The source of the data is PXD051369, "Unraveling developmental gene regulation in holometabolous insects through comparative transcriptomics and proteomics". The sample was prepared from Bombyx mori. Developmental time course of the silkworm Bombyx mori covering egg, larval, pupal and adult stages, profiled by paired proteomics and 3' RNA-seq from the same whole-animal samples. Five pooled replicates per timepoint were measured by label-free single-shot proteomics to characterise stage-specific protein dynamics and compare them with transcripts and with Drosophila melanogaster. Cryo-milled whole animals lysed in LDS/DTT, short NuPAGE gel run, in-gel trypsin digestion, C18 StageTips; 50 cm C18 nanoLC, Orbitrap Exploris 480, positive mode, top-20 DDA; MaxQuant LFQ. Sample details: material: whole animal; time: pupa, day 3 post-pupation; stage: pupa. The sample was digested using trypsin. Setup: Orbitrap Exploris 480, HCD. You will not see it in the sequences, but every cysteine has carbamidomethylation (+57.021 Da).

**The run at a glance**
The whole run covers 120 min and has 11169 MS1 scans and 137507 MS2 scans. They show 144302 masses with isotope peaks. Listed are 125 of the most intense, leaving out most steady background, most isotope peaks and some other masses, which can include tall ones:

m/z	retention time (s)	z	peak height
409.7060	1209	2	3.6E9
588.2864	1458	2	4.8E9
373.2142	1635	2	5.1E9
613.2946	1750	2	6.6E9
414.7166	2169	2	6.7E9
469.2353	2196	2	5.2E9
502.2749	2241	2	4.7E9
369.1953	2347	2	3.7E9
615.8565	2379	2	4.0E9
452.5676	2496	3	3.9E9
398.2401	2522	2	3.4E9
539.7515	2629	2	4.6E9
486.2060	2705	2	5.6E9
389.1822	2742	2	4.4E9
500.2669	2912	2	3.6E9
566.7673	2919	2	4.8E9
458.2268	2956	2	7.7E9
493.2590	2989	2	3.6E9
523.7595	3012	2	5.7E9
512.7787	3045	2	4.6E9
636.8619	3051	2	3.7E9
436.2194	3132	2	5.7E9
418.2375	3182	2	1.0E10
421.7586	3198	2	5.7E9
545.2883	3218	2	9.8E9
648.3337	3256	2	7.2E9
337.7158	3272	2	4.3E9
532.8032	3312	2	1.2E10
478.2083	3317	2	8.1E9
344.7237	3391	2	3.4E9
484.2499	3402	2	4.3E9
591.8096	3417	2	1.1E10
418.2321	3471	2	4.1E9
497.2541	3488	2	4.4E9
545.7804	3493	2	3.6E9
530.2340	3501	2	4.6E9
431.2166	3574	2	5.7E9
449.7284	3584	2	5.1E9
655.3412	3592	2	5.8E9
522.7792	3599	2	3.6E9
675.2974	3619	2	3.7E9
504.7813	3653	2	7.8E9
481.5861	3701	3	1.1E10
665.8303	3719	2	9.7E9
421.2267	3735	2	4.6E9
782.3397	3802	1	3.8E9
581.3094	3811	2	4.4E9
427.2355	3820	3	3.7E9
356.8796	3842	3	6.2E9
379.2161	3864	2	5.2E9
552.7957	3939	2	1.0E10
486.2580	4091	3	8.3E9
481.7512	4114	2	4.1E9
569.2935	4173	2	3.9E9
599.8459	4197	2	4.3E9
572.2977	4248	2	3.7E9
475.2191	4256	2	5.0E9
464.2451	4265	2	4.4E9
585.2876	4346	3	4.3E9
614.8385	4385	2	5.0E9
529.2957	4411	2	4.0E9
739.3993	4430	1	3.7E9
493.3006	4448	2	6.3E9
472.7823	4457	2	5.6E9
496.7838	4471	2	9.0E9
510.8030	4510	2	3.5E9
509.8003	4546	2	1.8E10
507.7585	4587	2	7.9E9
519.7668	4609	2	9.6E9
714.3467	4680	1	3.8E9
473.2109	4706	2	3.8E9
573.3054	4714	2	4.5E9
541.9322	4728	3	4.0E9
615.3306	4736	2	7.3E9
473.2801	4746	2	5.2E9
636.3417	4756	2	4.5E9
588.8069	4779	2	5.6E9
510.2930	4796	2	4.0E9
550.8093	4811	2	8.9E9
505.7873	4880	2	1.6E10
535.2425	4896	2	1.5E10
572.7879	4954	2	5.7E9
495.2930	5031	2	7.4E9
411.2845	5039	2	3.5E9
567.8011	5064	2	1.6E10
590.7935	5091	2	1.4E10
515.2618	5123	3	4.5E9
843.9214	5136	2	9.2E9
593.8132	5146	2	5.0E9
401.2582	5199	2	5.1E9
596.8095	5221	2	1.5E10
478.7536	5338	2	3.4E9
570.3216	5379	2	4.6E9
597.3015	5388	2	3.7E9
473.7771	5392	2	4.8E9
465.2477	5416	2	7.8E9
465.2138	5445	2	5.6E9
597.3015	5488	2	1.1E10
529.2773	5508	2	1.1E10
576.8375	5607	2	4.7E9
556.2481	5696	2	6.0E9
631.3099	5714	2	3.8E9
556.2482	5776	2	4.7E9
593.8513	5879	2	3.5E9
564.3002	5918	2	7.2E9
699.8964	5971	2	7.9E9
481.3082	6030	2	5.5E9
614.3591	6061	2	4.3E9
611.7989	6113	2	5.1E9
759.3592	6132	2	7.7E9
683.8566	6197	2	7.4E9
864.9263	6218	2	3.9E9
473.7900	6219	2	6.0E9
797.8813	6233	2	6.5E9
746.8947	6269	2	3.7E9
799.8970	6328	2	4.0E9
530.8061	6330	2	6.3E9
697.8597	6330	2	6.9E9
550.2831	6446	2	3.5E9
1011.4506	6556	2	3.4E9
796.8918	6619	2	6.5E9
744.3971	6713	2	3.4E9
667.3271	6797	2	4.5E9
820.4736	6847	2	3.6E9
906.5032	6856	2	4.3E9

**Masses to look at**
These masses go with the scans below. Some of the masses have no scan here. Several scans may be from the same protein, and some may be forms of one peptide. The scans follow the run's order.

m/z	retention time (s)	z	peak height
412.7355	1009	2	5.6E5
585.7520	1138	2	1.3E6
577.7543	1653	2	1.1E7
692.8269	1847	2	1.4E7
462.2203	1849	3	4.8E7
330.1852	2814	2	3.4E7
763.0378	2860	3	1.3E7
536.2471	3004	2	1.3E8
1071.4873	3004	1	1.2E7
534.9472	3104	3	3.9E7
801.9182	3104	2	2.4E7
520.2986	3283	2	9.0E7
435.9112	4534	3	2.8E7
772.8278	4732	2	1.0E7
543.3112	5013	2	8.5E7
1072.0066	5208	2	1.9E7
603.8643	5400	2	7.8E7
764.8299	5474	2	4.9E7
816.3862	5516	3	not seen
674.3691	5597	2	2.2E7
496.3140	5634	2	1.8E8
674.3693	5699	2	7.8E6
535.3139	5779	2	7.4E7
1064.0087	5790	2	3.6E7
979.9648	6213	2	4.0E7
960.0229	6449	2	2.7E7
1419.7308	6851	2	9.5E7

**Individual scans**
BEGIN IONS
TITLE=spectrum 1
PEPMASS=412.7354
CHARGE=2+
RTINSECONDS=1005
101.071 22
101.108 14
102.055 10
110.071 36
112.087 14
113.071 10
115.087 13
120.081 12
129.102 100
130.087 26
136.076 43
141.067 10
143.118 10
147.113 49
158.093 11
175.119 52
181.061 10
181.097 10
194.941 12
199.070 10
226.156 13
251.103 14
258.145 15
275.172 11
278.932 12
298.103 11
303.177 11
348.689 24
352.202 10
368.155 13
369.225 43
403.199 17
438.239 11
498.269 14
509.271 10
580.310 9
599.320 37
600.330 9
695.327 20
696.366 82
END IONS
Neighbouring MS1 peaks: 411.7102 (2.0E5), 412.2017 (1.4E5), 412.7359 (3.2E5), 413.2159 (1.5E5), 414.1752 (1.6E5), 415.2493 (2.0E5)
Possible identities:
#1 KPTEPPR (secure)
Source protein: Carboxylesterase (732947, Q1HQ05)
Explained peaks: [(696.366, "y6"), (175.119, "y1"), (369.225, "y3"), (599.320, "y5"), (348.689, "y6^2"), (101.108, "a1"), (498.269, "y4"), (112.087, "imm R-NH3"), (226.156, "b2"), (158.093, "y1-NH3"), (438.239, "b4-H2O"), (102.055, "imm E"), (352.202, "y3-NH3")]

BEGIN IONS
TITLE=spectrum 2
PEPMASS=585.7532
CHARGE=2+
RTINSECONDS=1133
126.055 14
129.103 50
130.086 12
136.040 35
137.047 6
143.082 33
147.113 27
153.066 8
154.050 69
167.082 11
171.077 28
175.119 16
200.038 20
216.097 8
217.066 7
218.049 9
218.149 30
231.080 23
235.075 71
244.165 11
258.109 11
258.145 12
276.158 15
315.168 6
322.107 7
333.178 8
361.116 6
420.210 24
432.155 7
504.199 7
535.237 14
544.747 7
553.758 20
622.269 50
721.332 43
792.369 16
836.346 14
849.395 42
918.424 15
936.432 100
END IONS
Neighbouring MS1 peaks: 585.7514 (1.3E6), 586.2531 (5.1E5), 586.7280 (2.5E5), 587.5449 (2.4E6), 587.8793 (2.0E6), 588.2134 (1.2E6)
Possible identities:
#1 SM(ox)SGAVSDSDAK (secure)
Source protein: Carboxylesterase (732947, Q1HQ05)
Explained peaks: [(936.432, "y10"), (235.075, "b2"), (622.269, "y6"), (129.103, "y1-H2O"), (721.332, "y7"), (849.395, "y9"), (218.149, "y2"), (171.077, "b2-CH4SO"), (147.113, "y1"), (420.210, "y4"), (792.369, "y8"), (918.424, "y10-H2O"), (535.237, "y5"), (258.145, "internal AVS"), (130.086, "y1-NH3"), (258.109, "b3-CH4SO"), (333.178, "y3"), (216.097, "internal SGA"), (322.107, "b3"), (432.155, "b5-H2O"), (217.066, "b2-H2O"), (361.116, "b4-H2O"), (315.168, "y3-H2O")]

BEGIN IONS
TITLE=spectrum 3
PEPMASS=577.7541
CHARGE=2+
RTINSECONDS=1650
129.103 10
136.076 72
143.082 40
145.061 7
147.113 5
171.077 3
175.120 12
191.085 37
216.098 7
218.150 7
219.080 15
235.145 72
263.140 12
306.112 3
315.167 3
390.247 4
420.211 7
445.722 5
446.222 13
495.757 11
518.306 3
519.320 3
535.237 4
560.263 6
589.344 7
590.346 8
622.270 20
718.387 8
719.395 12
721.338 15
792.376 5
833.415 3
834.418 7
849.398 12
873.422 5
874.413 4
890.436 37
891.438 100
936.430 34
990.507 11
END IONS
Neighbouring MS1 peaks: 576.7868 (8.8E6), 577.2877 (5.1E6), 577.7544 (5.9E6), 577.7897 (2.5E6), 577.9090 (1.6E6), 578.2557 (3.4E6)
Compared with scan 2, the neutral mass is about 16.00 Da lighter. Shared peaks include that scan's y2, y4, y5, y6, y7, y8, y9 and y10. Moved by the same mass: scan 2's b2 to 219.080, b3 to 306.112.
Possible identities:
#1 SMSGAVSDSDAK (secure)
Source protein: Carboxylesterase (732947, Q1HQ05)
Explained peaks: [(191.085, "a2"), (936.430, "y10"), (622.270, "y6"), (219.080, "b2"), (721.338, "y7"), (849.398, "y9"), (129.103, "y1-H2O"), (216.098, "internal SGA"), (420.211, "y4"), (218.150, "y2"), (792.376, "y8"), (147.113, "y1"), (535.237, "y5"), (315.167, "y3-H2O"), (306.112, "b3")]

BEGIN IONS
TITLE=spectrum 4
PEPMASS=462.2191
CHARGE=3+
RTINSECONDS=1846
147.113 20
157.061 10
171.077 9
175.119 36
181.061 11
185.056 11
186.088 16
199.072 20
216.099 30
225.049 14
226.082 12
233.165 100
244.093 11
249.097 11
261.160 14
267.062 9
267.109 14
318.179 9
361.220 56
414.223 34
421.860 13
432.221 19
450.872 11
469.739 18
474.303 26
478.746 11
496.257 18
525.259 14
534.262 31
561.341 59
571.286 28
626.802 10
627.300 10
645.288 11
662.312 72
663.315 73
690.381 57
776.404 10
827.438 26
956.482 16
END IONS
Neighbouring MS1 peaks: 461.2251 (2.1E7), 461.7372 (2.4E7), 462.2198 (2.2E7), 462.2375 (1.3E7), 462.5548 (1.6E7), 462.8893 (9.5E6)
Possible identities:
#1 NEGQEHESLSVR (secure)
Source protein: Putative cuticle protein (BmorCPR27, C0H6L8)
Explained peaks: [(561.341, "y5"), (690.381, "y6"), (361.220, "y3"), (175.119, "y1"), (414.223, "y7^2"), (534.262, "y9-NH3^2"), (216.099, "a2"), (571.286, "y10^2"), (827.438, "y7"), (474.303, "y4"), (469.739, "y8-H2O^2"), (956.482, "y8"), (186.088, "internal GQ"), (267.109, "internal EH"), (226.082, "b2-H2O"), (478.746, "y8^2"), (244.093, "b2"), (249.097, "internal EH-H2O"), (627.300, "y11-H2O^2 iso1"), (626.802, "y11-H2O^2")]

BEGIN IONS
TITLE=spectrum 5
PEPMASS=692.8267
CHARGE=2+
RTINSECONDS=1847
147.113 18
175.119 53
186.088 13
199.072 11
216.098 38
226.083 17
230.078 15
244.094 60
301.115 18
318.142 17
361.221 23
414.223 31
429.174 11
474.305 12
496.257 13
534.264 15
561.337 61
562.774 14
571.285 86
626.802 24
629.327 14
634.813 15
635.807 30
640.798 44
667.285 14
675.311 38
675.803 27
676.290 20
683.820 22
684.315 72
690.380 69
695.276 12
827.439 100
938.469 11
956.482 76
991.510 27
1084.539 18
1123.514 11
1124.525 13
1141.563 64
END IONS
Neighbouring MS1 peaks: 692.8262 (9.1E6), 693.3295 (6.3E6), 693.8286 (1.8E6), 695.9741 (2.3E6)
The same neutral mass as scan 4, at another charge and at about the same time. Recurring here: that scan's y3, y4, y5, y6, y7, y7^2, y8 and y10^2.
Possible identities:
#1 NEGQEHESLSVR (secure)
Source protein: Putative cuticle protein (BmorCPR27, C0H6L8)
Explained peaks: [(827.439, "y7"), (571.285, "y10^2"), (956.482, "y8"), (684.315, "precursor-NH3^2"), (690.380, "y6"), (1141.563, "y10"), (561.337, "y5"), (244.094, "b2"), (175.119, "y1"), (216.098, "a2"), (414.223, "y7^2"), (635.807, "y11^2"), (626.802, "y11-H2O^2"), (361.221, "y3"), (683.820, "precursor-H2O^2"), (301.115, "b3"), (1084.539, "y9"), (226.083, "b2-H2O"), (534.264, "y9-NH3^2"), (667.285, "a6"), (562.774, "y10-NH3^2"), (186.088, "internal GQ"), (474.305, "y4"), (695.276, "b6"), (938.469, "y8-H2O"), (429.174, "b4")]

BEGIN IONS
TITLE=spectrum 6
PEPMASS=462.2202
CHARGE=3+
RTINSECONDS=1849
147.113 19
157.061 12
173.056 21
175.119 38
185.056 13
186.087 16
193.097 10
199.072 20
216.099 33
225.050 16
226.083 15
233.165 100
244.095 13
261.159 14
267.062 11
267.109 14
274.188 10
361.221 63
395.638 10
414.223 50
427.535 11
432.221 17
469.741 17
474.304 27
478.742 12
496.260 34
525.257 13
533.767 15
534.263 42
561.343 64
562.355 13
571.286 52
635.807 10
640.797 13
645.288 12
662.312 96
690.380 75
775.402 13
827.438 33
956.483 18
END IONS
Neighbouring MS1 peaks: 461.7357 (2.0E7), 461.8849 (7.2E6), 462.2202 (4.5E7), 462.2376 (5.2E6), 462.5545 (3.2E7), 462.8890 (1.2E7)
The same neutral mass as scan 5, at another charge and at about the same time. Shared peaks include that scan's y4, y5, y6, y7, y7^2, y8, y10^2 and y11^2.
Possible identities:
#1 NEGQEHESLSVR (secure)
Source protein: Putative cuticle protein (BmorCPR27, C0H6L8)
Explained peaks: [(690.380, "y6"), (561.343, "y5"), (361.221, "y3"), (571.286, "y10^2"), (414.223, "y7^2"), (534.263, "y9-NH3^2"), (175.119, "y1"), (216.099, "a2"), (827.438, "y7"), (474.304, "y4"), (956.483, "y8"), (469.741, "y8-H2O^2"), (186.087, "internal GQ"), (226.083, "b2-H2O"), (533.767, "y9-H2O^2"), (267.109, "internal EH"), (244.095, "b2"), (478.742, "y8^2"), (274.188, "y2"), (635.807, "y11^2")]

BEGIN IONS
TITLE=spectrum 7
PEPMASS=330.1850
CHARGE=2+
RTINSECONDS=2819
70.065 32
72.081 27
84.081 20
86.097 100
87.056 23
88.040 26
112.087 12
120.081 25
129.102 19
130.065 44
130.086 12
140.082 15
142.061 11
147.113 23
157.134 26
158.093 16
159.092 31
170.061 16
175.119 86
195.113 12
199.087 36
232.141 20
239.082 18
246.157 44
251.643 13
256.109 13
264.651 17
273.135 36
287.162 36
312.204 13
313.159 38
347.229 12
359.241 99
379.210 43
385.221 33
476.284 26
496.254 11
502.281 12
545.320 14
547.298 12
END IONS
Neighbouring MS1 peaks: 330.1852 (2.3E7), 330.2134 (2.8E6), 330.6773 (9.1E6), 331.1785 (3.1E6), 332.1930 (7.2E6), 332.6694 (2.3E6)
Possible identities:
#1 KGGGGQR (outside chance)
Source protein: Uncharacterized protein (A0A8R2R608), if the peptide is right
Explained peaks: [(175.119, "y1"), (84.081, "imm K-NH3"), (158.093, "y1-NH3"), (112.087, "imm R-NH3")]

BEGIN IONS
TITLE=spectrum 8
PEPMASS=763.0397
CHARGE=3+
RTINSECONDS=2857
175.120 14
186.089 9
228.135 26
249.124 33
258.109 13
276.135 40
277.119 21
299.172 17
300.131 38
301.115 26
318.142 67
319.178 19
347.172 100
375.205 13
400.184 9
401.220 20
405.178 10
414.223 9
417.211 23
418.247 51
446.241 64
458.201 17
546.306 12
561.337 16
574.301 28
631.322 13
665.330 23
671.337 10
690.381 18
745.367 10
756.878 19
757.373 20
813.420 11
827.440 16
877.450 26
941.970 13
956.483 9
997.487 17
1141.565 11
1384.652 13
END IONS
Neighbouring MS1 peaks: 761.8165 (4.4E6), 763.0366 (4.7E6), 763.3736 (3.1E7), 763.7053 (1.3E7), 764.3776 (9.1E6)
Relative to scan 5, this peptide measures about 902.46 Da heavier. Shared peaks include that scan's y1, y5, y6, y7, y7^2, y8 and y10.
Possible identities:
#1 FEQEGALKNEGQEHESLSVR (secure)
Source protein: Putative cuticle protein (BmorCPR27, C0H6L8)
Explained peaks: [(249.124, "a2"), (301.115, "internal NEG"), (877.450, "y16^2"), (277.119, "b2"), (757.373, "y13^2 iso1"), (756.878, "y13^2"), (690.381, "y6"), (997.487, "y18-NH3^2"), (561.337, "y5"), (827.440, "y7"), (175.120, "y1"), (941.970, "y17^2"), (1384.652, "y12"), (258.109, "internal EGA"), (1141.565, "y10"), (813.420, "y14^2"), (405.178, "b3"), (414.223, "y7^2"), (956.483, "y8")]

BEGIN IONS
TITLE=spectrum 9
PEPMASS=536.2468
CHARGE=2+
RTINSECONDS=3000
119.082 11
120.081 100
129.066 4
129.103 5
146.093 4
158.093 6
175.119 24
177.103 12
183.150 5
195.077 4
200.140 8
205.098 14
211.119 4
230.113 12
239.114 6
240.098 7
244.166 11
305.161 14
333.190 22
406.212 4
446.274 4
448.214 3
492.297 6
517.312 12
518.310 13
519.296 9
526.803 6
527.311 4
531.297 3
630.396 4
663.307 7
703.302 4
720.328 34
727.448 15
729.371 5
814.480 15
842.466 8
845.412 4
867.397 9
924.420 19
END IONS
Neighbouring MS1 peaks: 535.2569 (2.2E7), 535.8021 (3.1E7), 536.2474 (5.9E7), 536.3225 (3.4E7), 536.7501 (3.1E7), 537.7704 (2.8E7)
Possible identities:
#1 FGFGQSDGTR (secure)
Source protein: Putative cuticle protein (BmorCPR27, C0H6L8)
Explained peaks: [(120.081, "imm F"), (720.328, "y7"), (175.119, "y1"), (333.190, "y3"), (924.420, "y9"), (205.098, "b2"), (177.103, "a2"), (867.397, "y8"), (663.307, "y6"), (158.093, "y1-NH3"), (703.302, "y7-NH3"), (448.214, "y4")]
Further peaks fit a co-eluting peptide: QQSPIAISAR/2 at m/z 535.80, with y4 446.274, y5 517.312, y6 630.396, y7 727.448, y8 814.480

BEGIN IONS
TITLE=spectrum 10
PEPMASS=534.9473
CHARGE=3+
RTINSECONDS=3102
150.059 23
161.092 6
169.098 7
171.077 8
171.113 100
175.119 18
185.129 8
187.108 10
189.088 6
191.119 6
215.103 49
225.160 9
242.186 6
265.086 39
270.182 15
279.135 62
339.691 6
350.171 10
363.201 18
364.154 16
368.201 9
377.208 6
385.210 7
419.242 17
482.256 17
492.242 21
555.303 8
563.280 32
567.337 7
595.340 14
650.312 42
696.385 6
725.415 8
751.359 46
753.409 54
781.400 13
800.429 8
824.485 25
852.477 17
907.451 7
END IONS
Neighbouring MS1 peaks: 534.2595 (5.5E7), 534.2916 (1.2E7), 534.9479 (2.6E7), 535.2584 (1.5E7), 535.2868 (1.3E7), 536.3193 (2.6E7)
Possible identities:
#1 RPPMLTGVTSAETSR (secure)
Source protein: Carboxylesterase (732947, Q1HQ05)
Explained peaks: [(753.409, "b7"), (751.359, "y7"), (650.312, "y6"), (563.280, "y5"), (824.485, "a8"), (492.242, "y4"), (363.201, "y3"), (175.119, "y1"), (482.256, "b4"), (852.477, "b8"), (595.340, "b5"), (368.201, "b7-H2O^2"), (171.077, "internal TS-H2O"), (725.415, "a7"), (907.451, "y9"), (161.092, "internal TS-CO"), (696.385, "b6"), (339.691, "b6-H2O^2"), (189.088, "internal TS"), (377.208, "b7^2")]

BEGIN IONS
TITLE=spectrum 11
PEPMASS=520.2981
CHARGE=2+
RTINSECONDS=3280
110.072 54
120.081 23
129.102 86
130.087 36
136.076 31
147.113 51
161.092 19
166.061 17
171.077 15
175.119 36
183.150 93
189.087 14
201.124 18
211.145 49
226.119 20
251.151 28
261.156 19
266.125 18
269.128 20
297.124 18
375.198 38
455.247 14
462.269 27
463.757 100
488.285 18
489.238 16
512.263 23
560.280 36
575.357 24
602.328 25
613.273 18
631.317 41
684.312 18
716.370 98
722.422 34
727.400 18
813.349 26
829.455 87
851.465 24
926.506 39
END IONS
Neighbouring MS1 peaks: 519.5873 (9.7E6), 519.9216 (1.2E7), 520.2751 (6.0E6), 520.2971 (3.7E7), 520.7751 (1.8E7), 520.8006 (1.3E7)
Possible identities:
#1 LPLNNLGGNK (secure)
Source protein: Carboxylesterase (732947, Q1HQ05)
Explained peaks: [(463.757, "y9^2"), (716.370, "y7"), (183.150, "a2"), (829.455, "y8"), (129.102, "y1-H2O"), (147.113, "y1"), (211.145, "b2"), (926.506, "y9"), (375.198, "y4"), (130.087, "y1-NH3"), (722.422, "b7"), (602.328, "y6"), (261.156, "y2"), (488.285, "y5"), (455.247, "y9-NH3^2")]

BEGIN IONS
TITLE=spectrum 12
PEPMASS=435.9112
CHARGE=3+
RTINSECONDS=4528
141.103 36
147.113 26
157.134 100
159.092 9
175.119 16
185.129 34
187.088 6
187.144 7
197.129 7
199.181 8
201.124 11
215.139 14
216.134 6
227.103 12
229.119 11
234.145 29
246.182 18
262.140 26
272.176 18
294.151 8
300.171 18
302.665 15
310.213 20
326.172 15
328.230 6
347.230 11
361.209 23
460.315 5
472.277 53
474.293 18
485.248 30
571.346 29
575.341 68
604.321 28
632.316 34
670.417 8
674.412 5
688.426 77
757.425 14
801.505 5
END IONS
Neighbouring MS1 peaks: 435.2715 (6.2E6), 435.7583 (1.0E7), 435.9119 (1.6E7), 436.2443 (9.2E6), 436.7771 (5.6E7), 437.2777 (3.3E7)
Possible identities:
#1 VRDNFVDLISK (secure)
Source protein: Carboxylesterase (732947, Q1HQ05)
Explained peaks: [(575.341, "y5"), (632.316, "b5"), (485.248, "b4"), (234.145, "y2"), (604.321, "a5"), (147.113, "y1"), (347.230, "y3"), (216.134, "y2-H2O"), (460.315, "y4"), (674.412, "y6")]
Further peaks fit a co-eluting peptide: ALLTLVDK/2 at m/z 436.78, with b2 185.129, y2 262.140, y3 361.209, y4 474.293, y6 688.426, y7 801.505

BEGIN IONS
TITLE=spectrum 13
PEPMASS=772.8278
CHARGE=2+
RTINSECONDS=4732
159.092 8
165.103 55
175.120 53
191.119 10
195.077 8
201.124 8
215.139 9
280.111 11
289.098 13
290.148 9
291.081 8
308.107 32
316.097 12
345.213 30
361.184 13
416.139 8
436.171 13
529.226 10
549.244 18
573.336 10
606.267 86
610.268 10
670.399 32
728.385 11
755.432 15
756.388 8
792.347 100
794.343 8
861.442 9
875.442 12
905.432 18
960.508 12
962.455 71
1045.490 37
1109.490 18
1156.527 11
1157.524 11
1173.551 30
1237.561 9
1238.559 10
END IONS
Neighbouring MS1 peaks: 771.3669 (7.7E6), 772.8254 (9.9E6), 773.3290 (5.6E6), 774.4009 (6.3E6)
Possible identities:
#1 FCQM(ox)GLWGGMADR (secure)
Source protein: Carboxylesterase (732947, Q1HQ05)
Explained peaks: [(792.347, "y7"), (606.267, "y6"), (962.455, "y9"), (175.120, "y1"), (1045.490, "y10-CH4SO"), (308.107, "b2"), (1173.551, "y11-CH4SO"), (905.432, "y8"), (549.244, "y5"), (1109.490, "y10"), (289.098, "internal CQ"), (361.184, "y3"), (280.111, "a2"), (610.268, "y11-H2O^2"), (290.148, "y2"), (159.092, "imm W")]

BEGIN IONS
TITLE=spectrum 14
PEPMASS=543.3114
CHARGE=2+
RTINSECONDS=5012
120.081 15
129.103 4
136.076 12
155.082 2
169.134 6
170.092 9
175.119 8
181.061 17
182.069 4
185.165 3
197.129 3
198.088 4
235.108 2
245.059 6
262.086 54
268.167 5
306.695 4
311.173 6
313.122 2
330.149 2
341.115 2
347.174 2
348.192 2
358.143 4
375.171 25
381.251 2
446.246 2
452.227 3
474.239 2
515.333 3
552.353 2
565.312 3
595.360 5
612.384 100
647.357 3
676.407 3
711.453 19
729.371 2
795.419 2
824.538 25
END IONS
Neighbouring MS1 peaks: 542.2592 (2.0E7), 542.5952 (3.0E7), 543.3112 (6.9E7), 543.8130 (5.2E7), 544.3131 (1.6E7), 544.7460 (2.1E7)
Possible identities:
#1 NM(ox)LVPGLLGR (secure)
Source protein: Carboxylesterase (732947, Q1HQ05)
Explained peaks: [(612.384, "y6"), (262.086, "b2"), (824.538, "y8"), (375.171, "b3"), (711.453, "y7"), (175.119, "y1"), (169.134, "internal VP-CO"), (311.173, "b3-CH4SO"), (245.059, "b2-NH3"), (268.167, "internal PGL"), (595.360, "y6-NH3"), (306.695, "y6^2"), (198.088, "b2-CH4SO"), (358.143, "b3-NH3"), (515.333, "y5"), (197.129, "internal VP"), (347.174, "a3"), (446.246, "a4"), (381.251, "internal PGLL"), (155.082, "internal PG"), (474.239, "b4")]

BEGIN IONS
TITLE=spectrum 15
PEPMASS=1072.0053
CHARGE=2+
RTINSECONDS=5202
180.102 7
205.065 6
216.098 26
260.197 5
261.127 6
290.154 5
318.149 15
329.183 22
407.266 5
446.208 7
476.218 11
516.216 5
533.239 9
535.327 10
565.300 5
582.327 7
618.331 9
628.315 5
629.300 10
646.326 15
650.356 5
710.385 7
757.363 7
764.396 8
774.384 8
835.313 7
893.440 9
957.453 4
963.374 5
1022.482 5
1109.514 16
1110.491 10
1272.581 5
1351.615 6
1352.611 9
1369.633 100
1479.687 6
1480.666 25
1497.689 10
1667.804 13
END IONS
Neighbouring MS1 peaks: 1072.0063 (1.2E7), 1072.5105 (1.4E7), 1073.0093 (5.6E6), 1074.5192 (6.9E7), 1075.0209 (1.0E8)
Possible identities:
#1 TNLM(ox)GLQPYSEENDQFLK (secure)
Source protein: Carboxylesterase (732947, Q1HQ05)
Explained peaks: [(1369.633, "y11"), (216.098, "b2"), (1480.666, "y12-NH3"), (329.183, "b3"), (1109.514, "y9"), (646.326, "b6"), (318.149, "internal LM(ox)G"), (1667.804, "y14"), (476.218, "b4"), (629.300, "b6-NH3"), (1497.689, "y12"), (535.327, "y4"), (618.331, "a6"), (1352.611, "y11-NH3"), (533.239, "b5"), (893.440, "y7"), (774.384, "b7"), (764.396, "y6"), (582.327, "b6-CH4SO"), (446.208, "internal M(ox)GLQ"), (710.385, "b7-CH4SO"), (757.363, "b7-NH3"), (1351.615, "y11-H2O"), (1479.687, "y12-H2O"), (205.065, "internal M(ox)G"), (261.127, "internal LM(ox)"), (1022.482, "y8"), (650.356, "y5"), (516.216, "b5-NH3"), (1272.581, "y10"), (407.266, "y3"), (628.315, "b6-H2O"), (260.197, "y2")]

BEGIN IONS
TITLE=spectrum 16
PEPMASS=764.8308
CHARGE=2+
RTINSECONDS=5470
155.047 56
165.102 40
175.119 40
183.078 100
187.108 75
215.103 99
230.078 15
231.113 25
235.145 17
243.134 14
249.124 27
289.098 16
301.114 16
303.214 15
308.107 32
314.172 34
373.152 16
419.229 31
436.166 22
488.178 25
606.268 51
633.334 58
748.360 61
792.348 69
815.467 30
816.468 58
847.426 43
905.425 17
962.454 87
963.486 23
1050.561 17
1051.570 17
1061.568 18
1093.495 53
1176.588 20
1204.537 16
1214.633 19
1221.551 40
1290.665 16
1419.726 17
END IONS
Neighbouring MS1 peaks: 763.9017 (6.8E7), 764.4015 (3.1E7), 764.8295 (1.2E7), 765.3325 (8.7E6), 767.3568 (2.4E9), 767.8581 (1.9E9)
Relative to scan 13, the neutral mass is about 15.99 Da lighter. The peaks in common include scan 13's b2, y1, y6, y7, y8 and y9. Shifted by that mass: scan 13's y10 to 1093.495.
Possible identities:
#1 FCQMGLWGGMADR (secure)
Source protein: Carboxylesterase (732947, Q1HQ05)
Explained peaks: [(962.454, "y9"), (792.348, "y7"), (1093.495, "y10"), (606.268, "y6"), (1221.551, "y11"), (175.119, "y1"), (308.107, "b2"), (436.166, "b3"), (905.425, "y8"), (1204.537, "y11-NH3")]

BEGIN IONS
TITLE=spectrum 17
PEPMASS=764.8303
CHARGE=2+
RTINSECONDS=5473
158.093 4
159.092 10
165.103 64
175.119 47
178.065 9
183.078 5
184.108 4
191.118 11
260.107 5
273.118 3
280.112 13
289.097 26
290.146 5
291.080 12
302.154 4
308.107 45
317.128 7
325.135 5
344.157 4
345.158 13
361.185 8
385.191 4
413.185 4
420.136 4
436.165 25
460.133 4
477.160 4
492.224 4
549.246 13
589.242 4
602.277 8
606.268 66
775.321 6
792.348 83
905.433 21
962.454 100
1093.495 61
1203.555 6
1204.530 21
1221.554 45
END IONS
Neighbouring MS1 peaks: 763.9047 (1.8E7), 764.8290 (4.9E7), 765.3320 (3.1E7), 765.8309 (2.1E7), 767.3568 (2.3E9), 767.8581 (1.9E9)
The same precursor as scan 16 and at about the same time. The peaks in common include that scan's b3, y1, y6, y7, y8, y9, y10 and y11.
Possible identities:
#1 FCQMGLWGGMADR (secure)
Source protein: Carboxylesterase (732947, Q1HQ05)
Explained peaks: [(962.454, "y9"), (792.348, "y7"), (606.268, "y6"), (1093.495, "y10"), (175.119, "y1"), (308.107, "b2"), (1221.554, "y11"), (289.097, "internal CQ"), (436.165, "b3"), (905.433, "y8"), (1204.530, "y11-NH3"), (549.246, "y5"), (280.112, "a2"), (159.092, "imm W"), (602.277, "y11-H2O^2"), (361.185, "y3"), (317.128, "internal QMG"), (775.321, "y7-NH3"), (260.107, "internal QM"), (290.146, "y2"), (492.224, "y4"), (158.093, "y1-NH3"), (477.160, "internal CQMG"), (420.136, "internal CQM"), (344.157, "y3-NH3"), (302.154, "internal MGL"), (589.242, "y6-NH3"), (273.118, "y2-NH3")]

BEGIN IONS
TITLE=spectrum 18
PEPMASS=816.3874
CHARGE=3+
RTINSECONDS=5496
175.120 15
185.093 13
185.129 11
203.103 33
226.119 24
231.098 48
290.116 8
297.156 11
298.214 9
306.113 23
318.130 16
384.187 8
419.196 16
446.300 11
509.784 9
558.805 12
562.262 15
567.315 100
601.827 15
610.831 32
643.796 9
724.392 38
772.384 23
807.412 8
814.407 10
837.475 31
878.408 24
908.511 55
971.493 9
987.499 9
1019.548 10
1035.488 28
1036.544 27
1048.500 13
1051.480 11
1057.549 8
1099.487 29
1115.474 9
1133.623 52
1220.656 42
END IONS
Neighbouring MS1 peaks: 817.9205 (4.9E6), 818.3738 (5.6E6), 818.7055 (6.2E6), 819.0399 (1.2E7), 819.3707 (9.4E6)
Possible identities:
#1 M(ox)KGPAHGDELAYIFEPLDNEGK (uncertain)
Source protein: Carboxylesterase (732947, Q1HQ05), if the peptide is right
Explained peaks: [(878.408, "b16-NH3^2"), (772.384, "y7"), (562.262, "b11^2"), (1048.500, "y9"), (643.796, "b12^2")]

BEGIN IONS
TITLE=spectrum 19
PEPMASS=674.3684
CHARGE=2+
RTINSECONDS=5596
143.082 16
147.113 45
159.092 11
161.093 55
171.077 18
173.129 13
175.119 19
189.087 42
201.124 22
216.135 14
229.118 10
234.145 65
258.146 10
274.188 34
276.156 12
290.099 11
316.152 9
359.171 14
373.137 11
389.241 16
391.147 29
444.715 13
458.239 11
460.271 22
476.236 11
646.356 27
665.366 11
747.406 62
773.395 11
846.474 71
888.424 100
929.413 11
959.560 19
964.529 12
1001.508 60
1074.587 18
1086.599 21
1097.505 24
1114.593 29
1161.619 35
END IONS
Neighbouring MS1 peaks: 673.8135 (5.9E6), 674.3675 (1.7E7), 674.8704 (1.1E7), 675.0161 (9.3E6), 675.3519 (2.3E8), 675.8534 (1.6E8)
Possible identities:
#1 (ac)-VRDNFVDLISK (uncertain)
Source protein: Carboxylesterase (732947, Q1HQ05), if the peptide is right
Explained peaks: [(888.424, "b7"), (234.145, "y2"), (1001.508, "b8"), (147.113, "y1"), (1114.593, "b9"), (1086.599, "a9"), (216.135, "y2-H2O"), (444.715, "b7^2"), (665.366, "precursor-H2O^2"), (773.395, "b6")]

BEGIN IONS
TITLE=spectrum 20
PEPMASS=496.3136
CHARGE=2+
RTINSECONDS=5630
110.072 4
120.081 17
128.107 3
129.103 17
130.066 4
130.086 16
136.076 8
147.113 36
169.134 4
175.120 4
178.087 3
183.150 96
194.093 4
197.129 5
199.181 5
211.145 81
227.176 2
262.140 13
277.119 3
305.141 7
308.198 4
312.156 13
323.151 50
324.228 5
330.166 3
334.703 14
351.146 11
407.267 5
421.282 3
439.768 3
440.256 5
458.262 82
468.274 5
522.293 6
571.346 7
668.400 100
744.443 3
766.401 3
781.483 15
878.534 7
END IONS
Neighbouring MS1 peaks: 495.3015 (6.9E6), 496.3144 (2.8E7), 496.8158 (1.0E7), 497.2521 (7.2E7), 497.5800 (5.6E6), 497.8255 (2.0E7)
Possible identities:
#1 LPIPLPVDK (secure)
Source protein: Carboxylesterase (732947, Q1HQ05)
Explained peaks: [(668.400, "y6"), (183.150, "a2"), (458.262, "y4"), (211.145, "b2"), (147.113, "y1"), (129.103, "y1-H2O"), (130.086, "y1-NH3"), (781.483, "y7"), (334.703, "y6^2"), (312.156, "internal PVD"), (262.140, "y2"), (878.534, "y8"), (571.346, "y5"), (522.293, "internal PLPVD"), (324.228, "b3"), (440.256, "y4-H2O"), (407.267, "internal PLPV"), (197.129, "internal PV"), (169.134, "internal PV-CO"), (308.198, "internal PIP"), (421.282, "b4"), (439.768, "y8^2")]

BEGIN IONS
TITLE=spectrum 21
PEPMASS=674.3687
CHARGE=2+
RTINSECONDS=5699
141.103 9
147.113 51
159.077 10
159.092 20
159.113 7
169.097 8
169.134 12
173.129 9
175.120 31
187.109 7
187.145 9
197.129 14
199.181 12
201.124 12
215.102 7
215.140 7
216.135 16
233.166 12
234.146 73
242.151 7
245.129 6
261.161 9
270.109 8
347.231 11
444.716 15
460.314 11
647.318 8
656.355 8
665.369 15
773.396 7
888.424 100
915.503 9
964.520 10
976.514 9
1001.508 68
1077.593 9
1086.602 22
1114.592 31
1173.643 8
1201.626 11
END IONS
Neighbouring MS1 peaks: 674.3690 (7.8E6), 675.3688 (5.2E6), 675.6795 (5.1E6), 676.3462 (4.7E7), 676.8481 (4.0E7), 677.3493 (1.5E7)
Against scan 12, the neutral mass is about 42.01 Da heavier. Recurring here: that scan's y1, y2, y3 and y4.
Possible identities:
#1 (ac)-VRDNFVDLISK (favoured)
Source protein: Carboxylesterase (732947, Q1HQ05), if the peptide is right
Explained peaks: [(888.424, "b7"), (234.146, "y2"), (1001.508, "b8"), (147.113, "y1"), (1114.592, "b9"), (1086.602, "a9"), (216.135, "y2-H2O"), (665.369, "precursor-H2O^2"), (444.716, "b7^2"), (201.124, "internal IS"), (347.231, "y3"), (460.314, "y4"), (1201.626, "b10"), (173.129, "internal IS-CO"), (187.109, "internal VD-CO"), (773.396, "b6"), (215.102, "internal VD")]

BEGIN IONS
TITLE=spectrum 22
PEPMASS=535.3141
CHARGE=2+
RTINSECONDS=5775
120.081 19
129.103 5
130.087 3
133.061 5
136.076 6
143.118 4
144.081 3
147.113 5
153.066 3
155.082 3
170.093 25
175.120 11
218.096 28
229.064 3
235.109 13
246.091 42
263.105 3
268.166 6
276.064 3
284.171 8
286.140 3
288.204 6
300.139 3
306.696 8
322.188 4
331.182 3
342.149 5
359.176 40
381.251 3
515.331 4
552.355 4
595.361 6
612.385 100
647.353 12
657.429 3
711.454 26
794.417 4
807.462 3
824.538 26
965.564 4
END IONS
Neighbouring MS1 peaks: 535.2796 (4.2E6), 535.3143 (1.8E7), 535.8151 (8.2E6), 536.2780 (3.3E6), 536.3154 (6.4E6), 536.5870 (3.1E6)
Relative to scan 14, this peptide measures about 15.99 Da lighter. The peaks in common include scan 14's y1, y5, y6, y6^2, y7 and y8. Moved by the same mass: that scan's b2 to 246.091, b3 to 359.176.
Possible identities:
#1 NMLVPGLLGR (secure)
Source protein: Carboxylesterase (732947, Q1HQ05)
Explained peaks: [(612.385, "y6"), (246.091, "b2"), (359.176, "b3"), (218.096, "a2"), (824.538, "y8"), (711.454, "y7"), (175.120, "y1"), (306.696, "y6^2"), (268.166, "internal PGL"), (595.361, "y6-NH3"), (342.149, "b3-NH3"), (515.331, "y5"), (331.182, "a3"), (229.064, "b2-NH3"), (381.251, "internal PGLL"), (155.082, "internal PG")]

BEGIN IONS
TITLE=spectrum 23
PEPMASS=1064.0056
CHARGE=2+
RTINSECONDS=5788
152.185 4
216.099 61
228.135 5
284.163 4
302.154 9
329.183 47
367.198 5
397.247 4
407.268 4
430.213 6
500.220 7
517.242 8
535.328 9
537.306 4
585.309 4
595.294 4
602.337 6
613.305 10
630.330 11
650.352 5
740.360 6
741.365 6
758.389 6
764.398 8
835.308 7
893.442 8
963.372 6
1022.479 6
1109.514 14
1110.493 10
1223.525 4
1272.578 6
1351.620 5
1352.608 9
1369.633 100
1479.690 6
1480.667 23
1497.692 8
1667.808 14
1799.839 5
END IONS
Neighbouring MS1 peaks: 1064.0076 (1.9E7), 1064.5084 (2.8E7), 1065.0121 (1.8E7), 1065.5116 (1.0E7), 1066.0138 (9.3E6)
Against scan 15, this peptide measures about 16.00 Da lighter. Shared peaks include that scan's y6, y7, y8, y9, y10, y11, y12 and y14. Moved by the same mass: scan 15's b5 to 517.242, b6 to 630.330, b7 to 758.389.
Possible identities:
#1 TNLMGLQPYSEENDQFLK (secure)
Source protein: Carboxylesterase (732947, Q1HQ05)
Explained peaks: [(1369.633, "y11"), (216.099, "b2"), (329.183, "b3"), (1480.667, "y12-NH3"), (1667.808, "y14"), (1109.514, "y9"), (630.330, "b6"), (613.305, "b6-NH3"), (535.328, "y4"), (302.154, "internal LMG"), (1352.608, "y11-NH3"), (893.442, "y7"), (764.398, "y6"), (517.242, "b5"), (1497.692, "y12"), (500.220, "b5-NH3"), (741.365, "b7-NH3"), (602.337, "a6"), (1272.578, "y10"), (430.213, "internal MGLQ"), (1479.690, "y12-H2O"), (1022.479, "y8"), (758.389, "b7"), (228.135, "internal NL"), (1351.620, "y11-H2O"), (650.352, "y5"), (407.268, "y3")]

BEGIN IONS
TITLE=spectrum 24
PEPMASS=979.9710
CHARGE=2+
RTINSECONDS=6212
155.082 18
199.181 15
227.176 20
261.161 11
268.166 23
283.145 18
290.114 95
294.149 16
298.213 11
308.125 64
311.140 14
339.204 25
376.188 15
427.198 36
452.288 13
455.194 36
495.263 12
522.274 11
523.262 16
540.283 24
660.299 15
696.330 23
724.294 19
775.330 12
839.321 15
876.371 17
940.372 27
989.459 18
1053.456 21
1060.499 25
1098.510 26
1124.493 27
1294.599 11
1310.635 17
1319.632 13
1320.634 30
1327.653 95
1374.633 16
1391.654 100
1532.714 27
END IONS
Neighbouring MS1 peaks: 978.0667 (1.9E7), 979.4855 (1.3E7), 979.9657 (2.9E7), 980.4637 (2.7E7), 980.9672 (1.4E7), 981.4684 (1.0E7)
Possible identities:
#1 GSYFLPGLALTDNSNDM(ox)K (probable)
Source protein: Carboxylesterase (732947, Q1HQ05)
Explained peaks: [(1391.654, "y13"), (290.114, "b3-H2O"), (1327.653, "y13-CH4SO"), (308.125, "b3"), (455.194, "b4"), (427.198, "a4"), (940.372, "y8"), (1124.493, "y10"), (339.204, "internal PGLA"), (1060.499, "y10-CH4SO"), (268.166, "internal LPG"), (696.330, "y13^2"), (1053.456, "y9"), (724.294, "y6"), (989.459, "y9-CH4SO"), (283.145, "internal YF-CO"), (155.082, "internal PG"), (876.371, "y8-CH4SO"), (294.149, "y2"), (1374.633, "y13-NH3"), (839.321, "y7"), (660.299, "y6-CH4SO"), (311.140, "internal YF"), (452.288, "internal PGLAL"), (1294.599, "y12"), (261.161, "internal FL"), (298.213, "internal LAL")]

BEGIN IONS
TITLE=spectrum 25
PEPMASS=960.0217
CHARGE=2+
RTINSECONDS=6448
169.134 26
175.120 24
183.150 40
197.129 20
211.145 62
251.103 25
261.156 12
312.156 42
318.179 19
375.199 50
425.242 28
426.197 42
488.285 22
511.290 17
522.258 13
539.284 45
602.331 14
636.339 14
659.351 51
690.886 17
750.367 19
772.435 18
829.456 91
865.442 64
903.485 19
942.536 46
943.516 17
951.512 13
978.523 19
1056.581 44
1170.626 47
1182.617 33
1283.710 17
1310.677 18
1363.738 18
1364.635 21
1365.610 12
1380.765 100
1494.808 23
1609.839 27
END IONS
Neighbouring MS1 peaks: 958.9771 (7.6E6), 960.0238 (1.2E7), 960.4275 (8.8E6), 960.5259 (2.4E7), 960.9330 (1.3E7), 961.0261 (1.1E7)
Possible identities:
#1 LPVDNPLNNLGLGNLGGNK (secure)
Source protein: Carboxylesterase (732947, Q1HQ05)
Explained peaks: [(1380.765, "y14"), (829.456, "y9"), (211.145, "b2"), (659.351, "y7"), (375.199, "y4"), (1170.626, "y12"), (942.536, "y10"), (539.284, "b5"), (1056.581, "y11"), (312.156, "internal PVD"), (426.197, "internal PVDN"), (183.150, "a2"), (425.242, "b4"), (1609.839, "y16"), (169.134, "internal PV-CO"), (1494.808, "y15"), (488.285, "y5"), (197.129, "internal PV"), (903.485, "y18^2"), (318.179, "y3"), (1363.738, "y14-NH3"), (772.435, "y8"), (690.886, "y14^2"), (1283.710, "y13"), (511.290, "a5"), (636.339, "b6"), (602.331, "y6"), (951.512, "precursor-NH3^2"), (522.258, "b5-NH3"), (261.156, "y2")]

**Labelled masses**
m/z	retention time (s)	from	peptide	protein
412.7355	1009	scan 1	KPTEPPR	Carboxylesterase (Q1HQ05)
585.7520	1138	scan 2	SM(ox)SGAVSDSDAK	Carboxylesterase (Q1HQ05)
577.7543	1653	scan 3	SMSGAVSDSDAK	Carboxylesterase (Q1HQ05)
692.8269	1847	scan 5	NEGQEHESLSVR	BmorCPR27
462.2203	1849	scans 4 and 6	NEGQEHESLSVR	BmorCPR27
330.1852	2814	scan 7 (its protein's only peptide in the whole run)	KGGGGQR (only a guess)	Uncharacterized protein (A0A8R2R608), if the peptide is right (rests on one peptide)
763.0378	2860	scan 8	FEQEGALKNEGQEHESLSVR	BmorCPR27
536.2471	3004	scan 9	FGFGQSDGTR	BmorCPR27
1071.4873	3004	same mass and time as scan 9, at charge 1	FGFGQSDGTR	BmorCPR27
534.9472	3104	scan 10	RPPMLTGVTSAETSR	Carboxylesterase (Q1HQ05)
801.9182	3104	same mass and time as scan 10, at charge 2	RPPMLTGVTSAETSR	Carboxylesterase (Q1HQ05)
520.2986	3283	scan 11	LPLNNLGGNK	Carboxylesterase (Q1HQ05)
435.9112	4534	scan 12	VRDNFVDLISK	Carboxylesterase (Q1HQ05)
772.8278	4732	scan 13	FCQM(ox)GLWGGMADR	Carboxylesterase (Q1HQ05)
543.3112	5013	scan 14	NM(ox)LVPGLLGR	Carboxylesterase (Q1HQ05)
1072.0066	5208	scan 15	TNLM(ox)GLQPYSEENDQFLK	Carboxylesterase (Q1HQ05)
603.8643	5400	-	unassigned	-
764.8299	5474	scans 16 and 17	FCQMGLWGGMADR	Carboxylesterase (Q1HQ05)
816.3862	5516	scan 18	M(ox)KGPAHGDELAYIFEPLDNEGK (uncertain)	Carboxylesterase (Q1HQ05), if the peptide is right
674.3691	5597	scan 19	(ac)-VRDNFVDLISK (only a guess)	Carboxylesterase (Q1HQ05), if the peptide is right
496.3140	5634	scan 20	LPIPLPVDK	Carboxylesterase (Q1HQ05)
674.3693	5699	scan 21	(ac)-VRDNFVDLISK (uncertain)	Carboxylesterase (Q1HQ05), if the peptide is right
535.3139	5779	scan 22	NMLVPGLLGR	Carboxylesterase (Q1HQ05)
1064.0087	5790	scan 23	TNLMGLQPYSEENDQFLK	Carboxylesterase (Q1HQ05)
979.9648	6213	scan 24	GSYFLPGLALTDNSNDM(ox)K	Carboxylesterase (Q1HQ05)
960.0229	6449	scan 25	LPVDNPLNNLGLGNLGGNK	Carboxylesterase (Q1HQ05)
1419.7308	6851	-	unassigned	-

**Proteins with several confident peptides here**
- Scans 1, 2, 3, 10, 11, 12, 13, 14, 15, 16, 17, 20, 22, 23, 24 and 25: 11 peptides of Carboxylesterase (732947, Q1HQ05). These scans cover residues 348-362, 477-494, 522-544, 558-575, 588-600 and 617-671 of its 691 residues. Scans 18, 19 and 21 may belong here too.
- Scans 4, 5, 6, 8 and 9: 3 peptides of Putative cuticle protein (BmorCPR27, C0H6L8). These scans cover residues 50-79 of its 125 residues.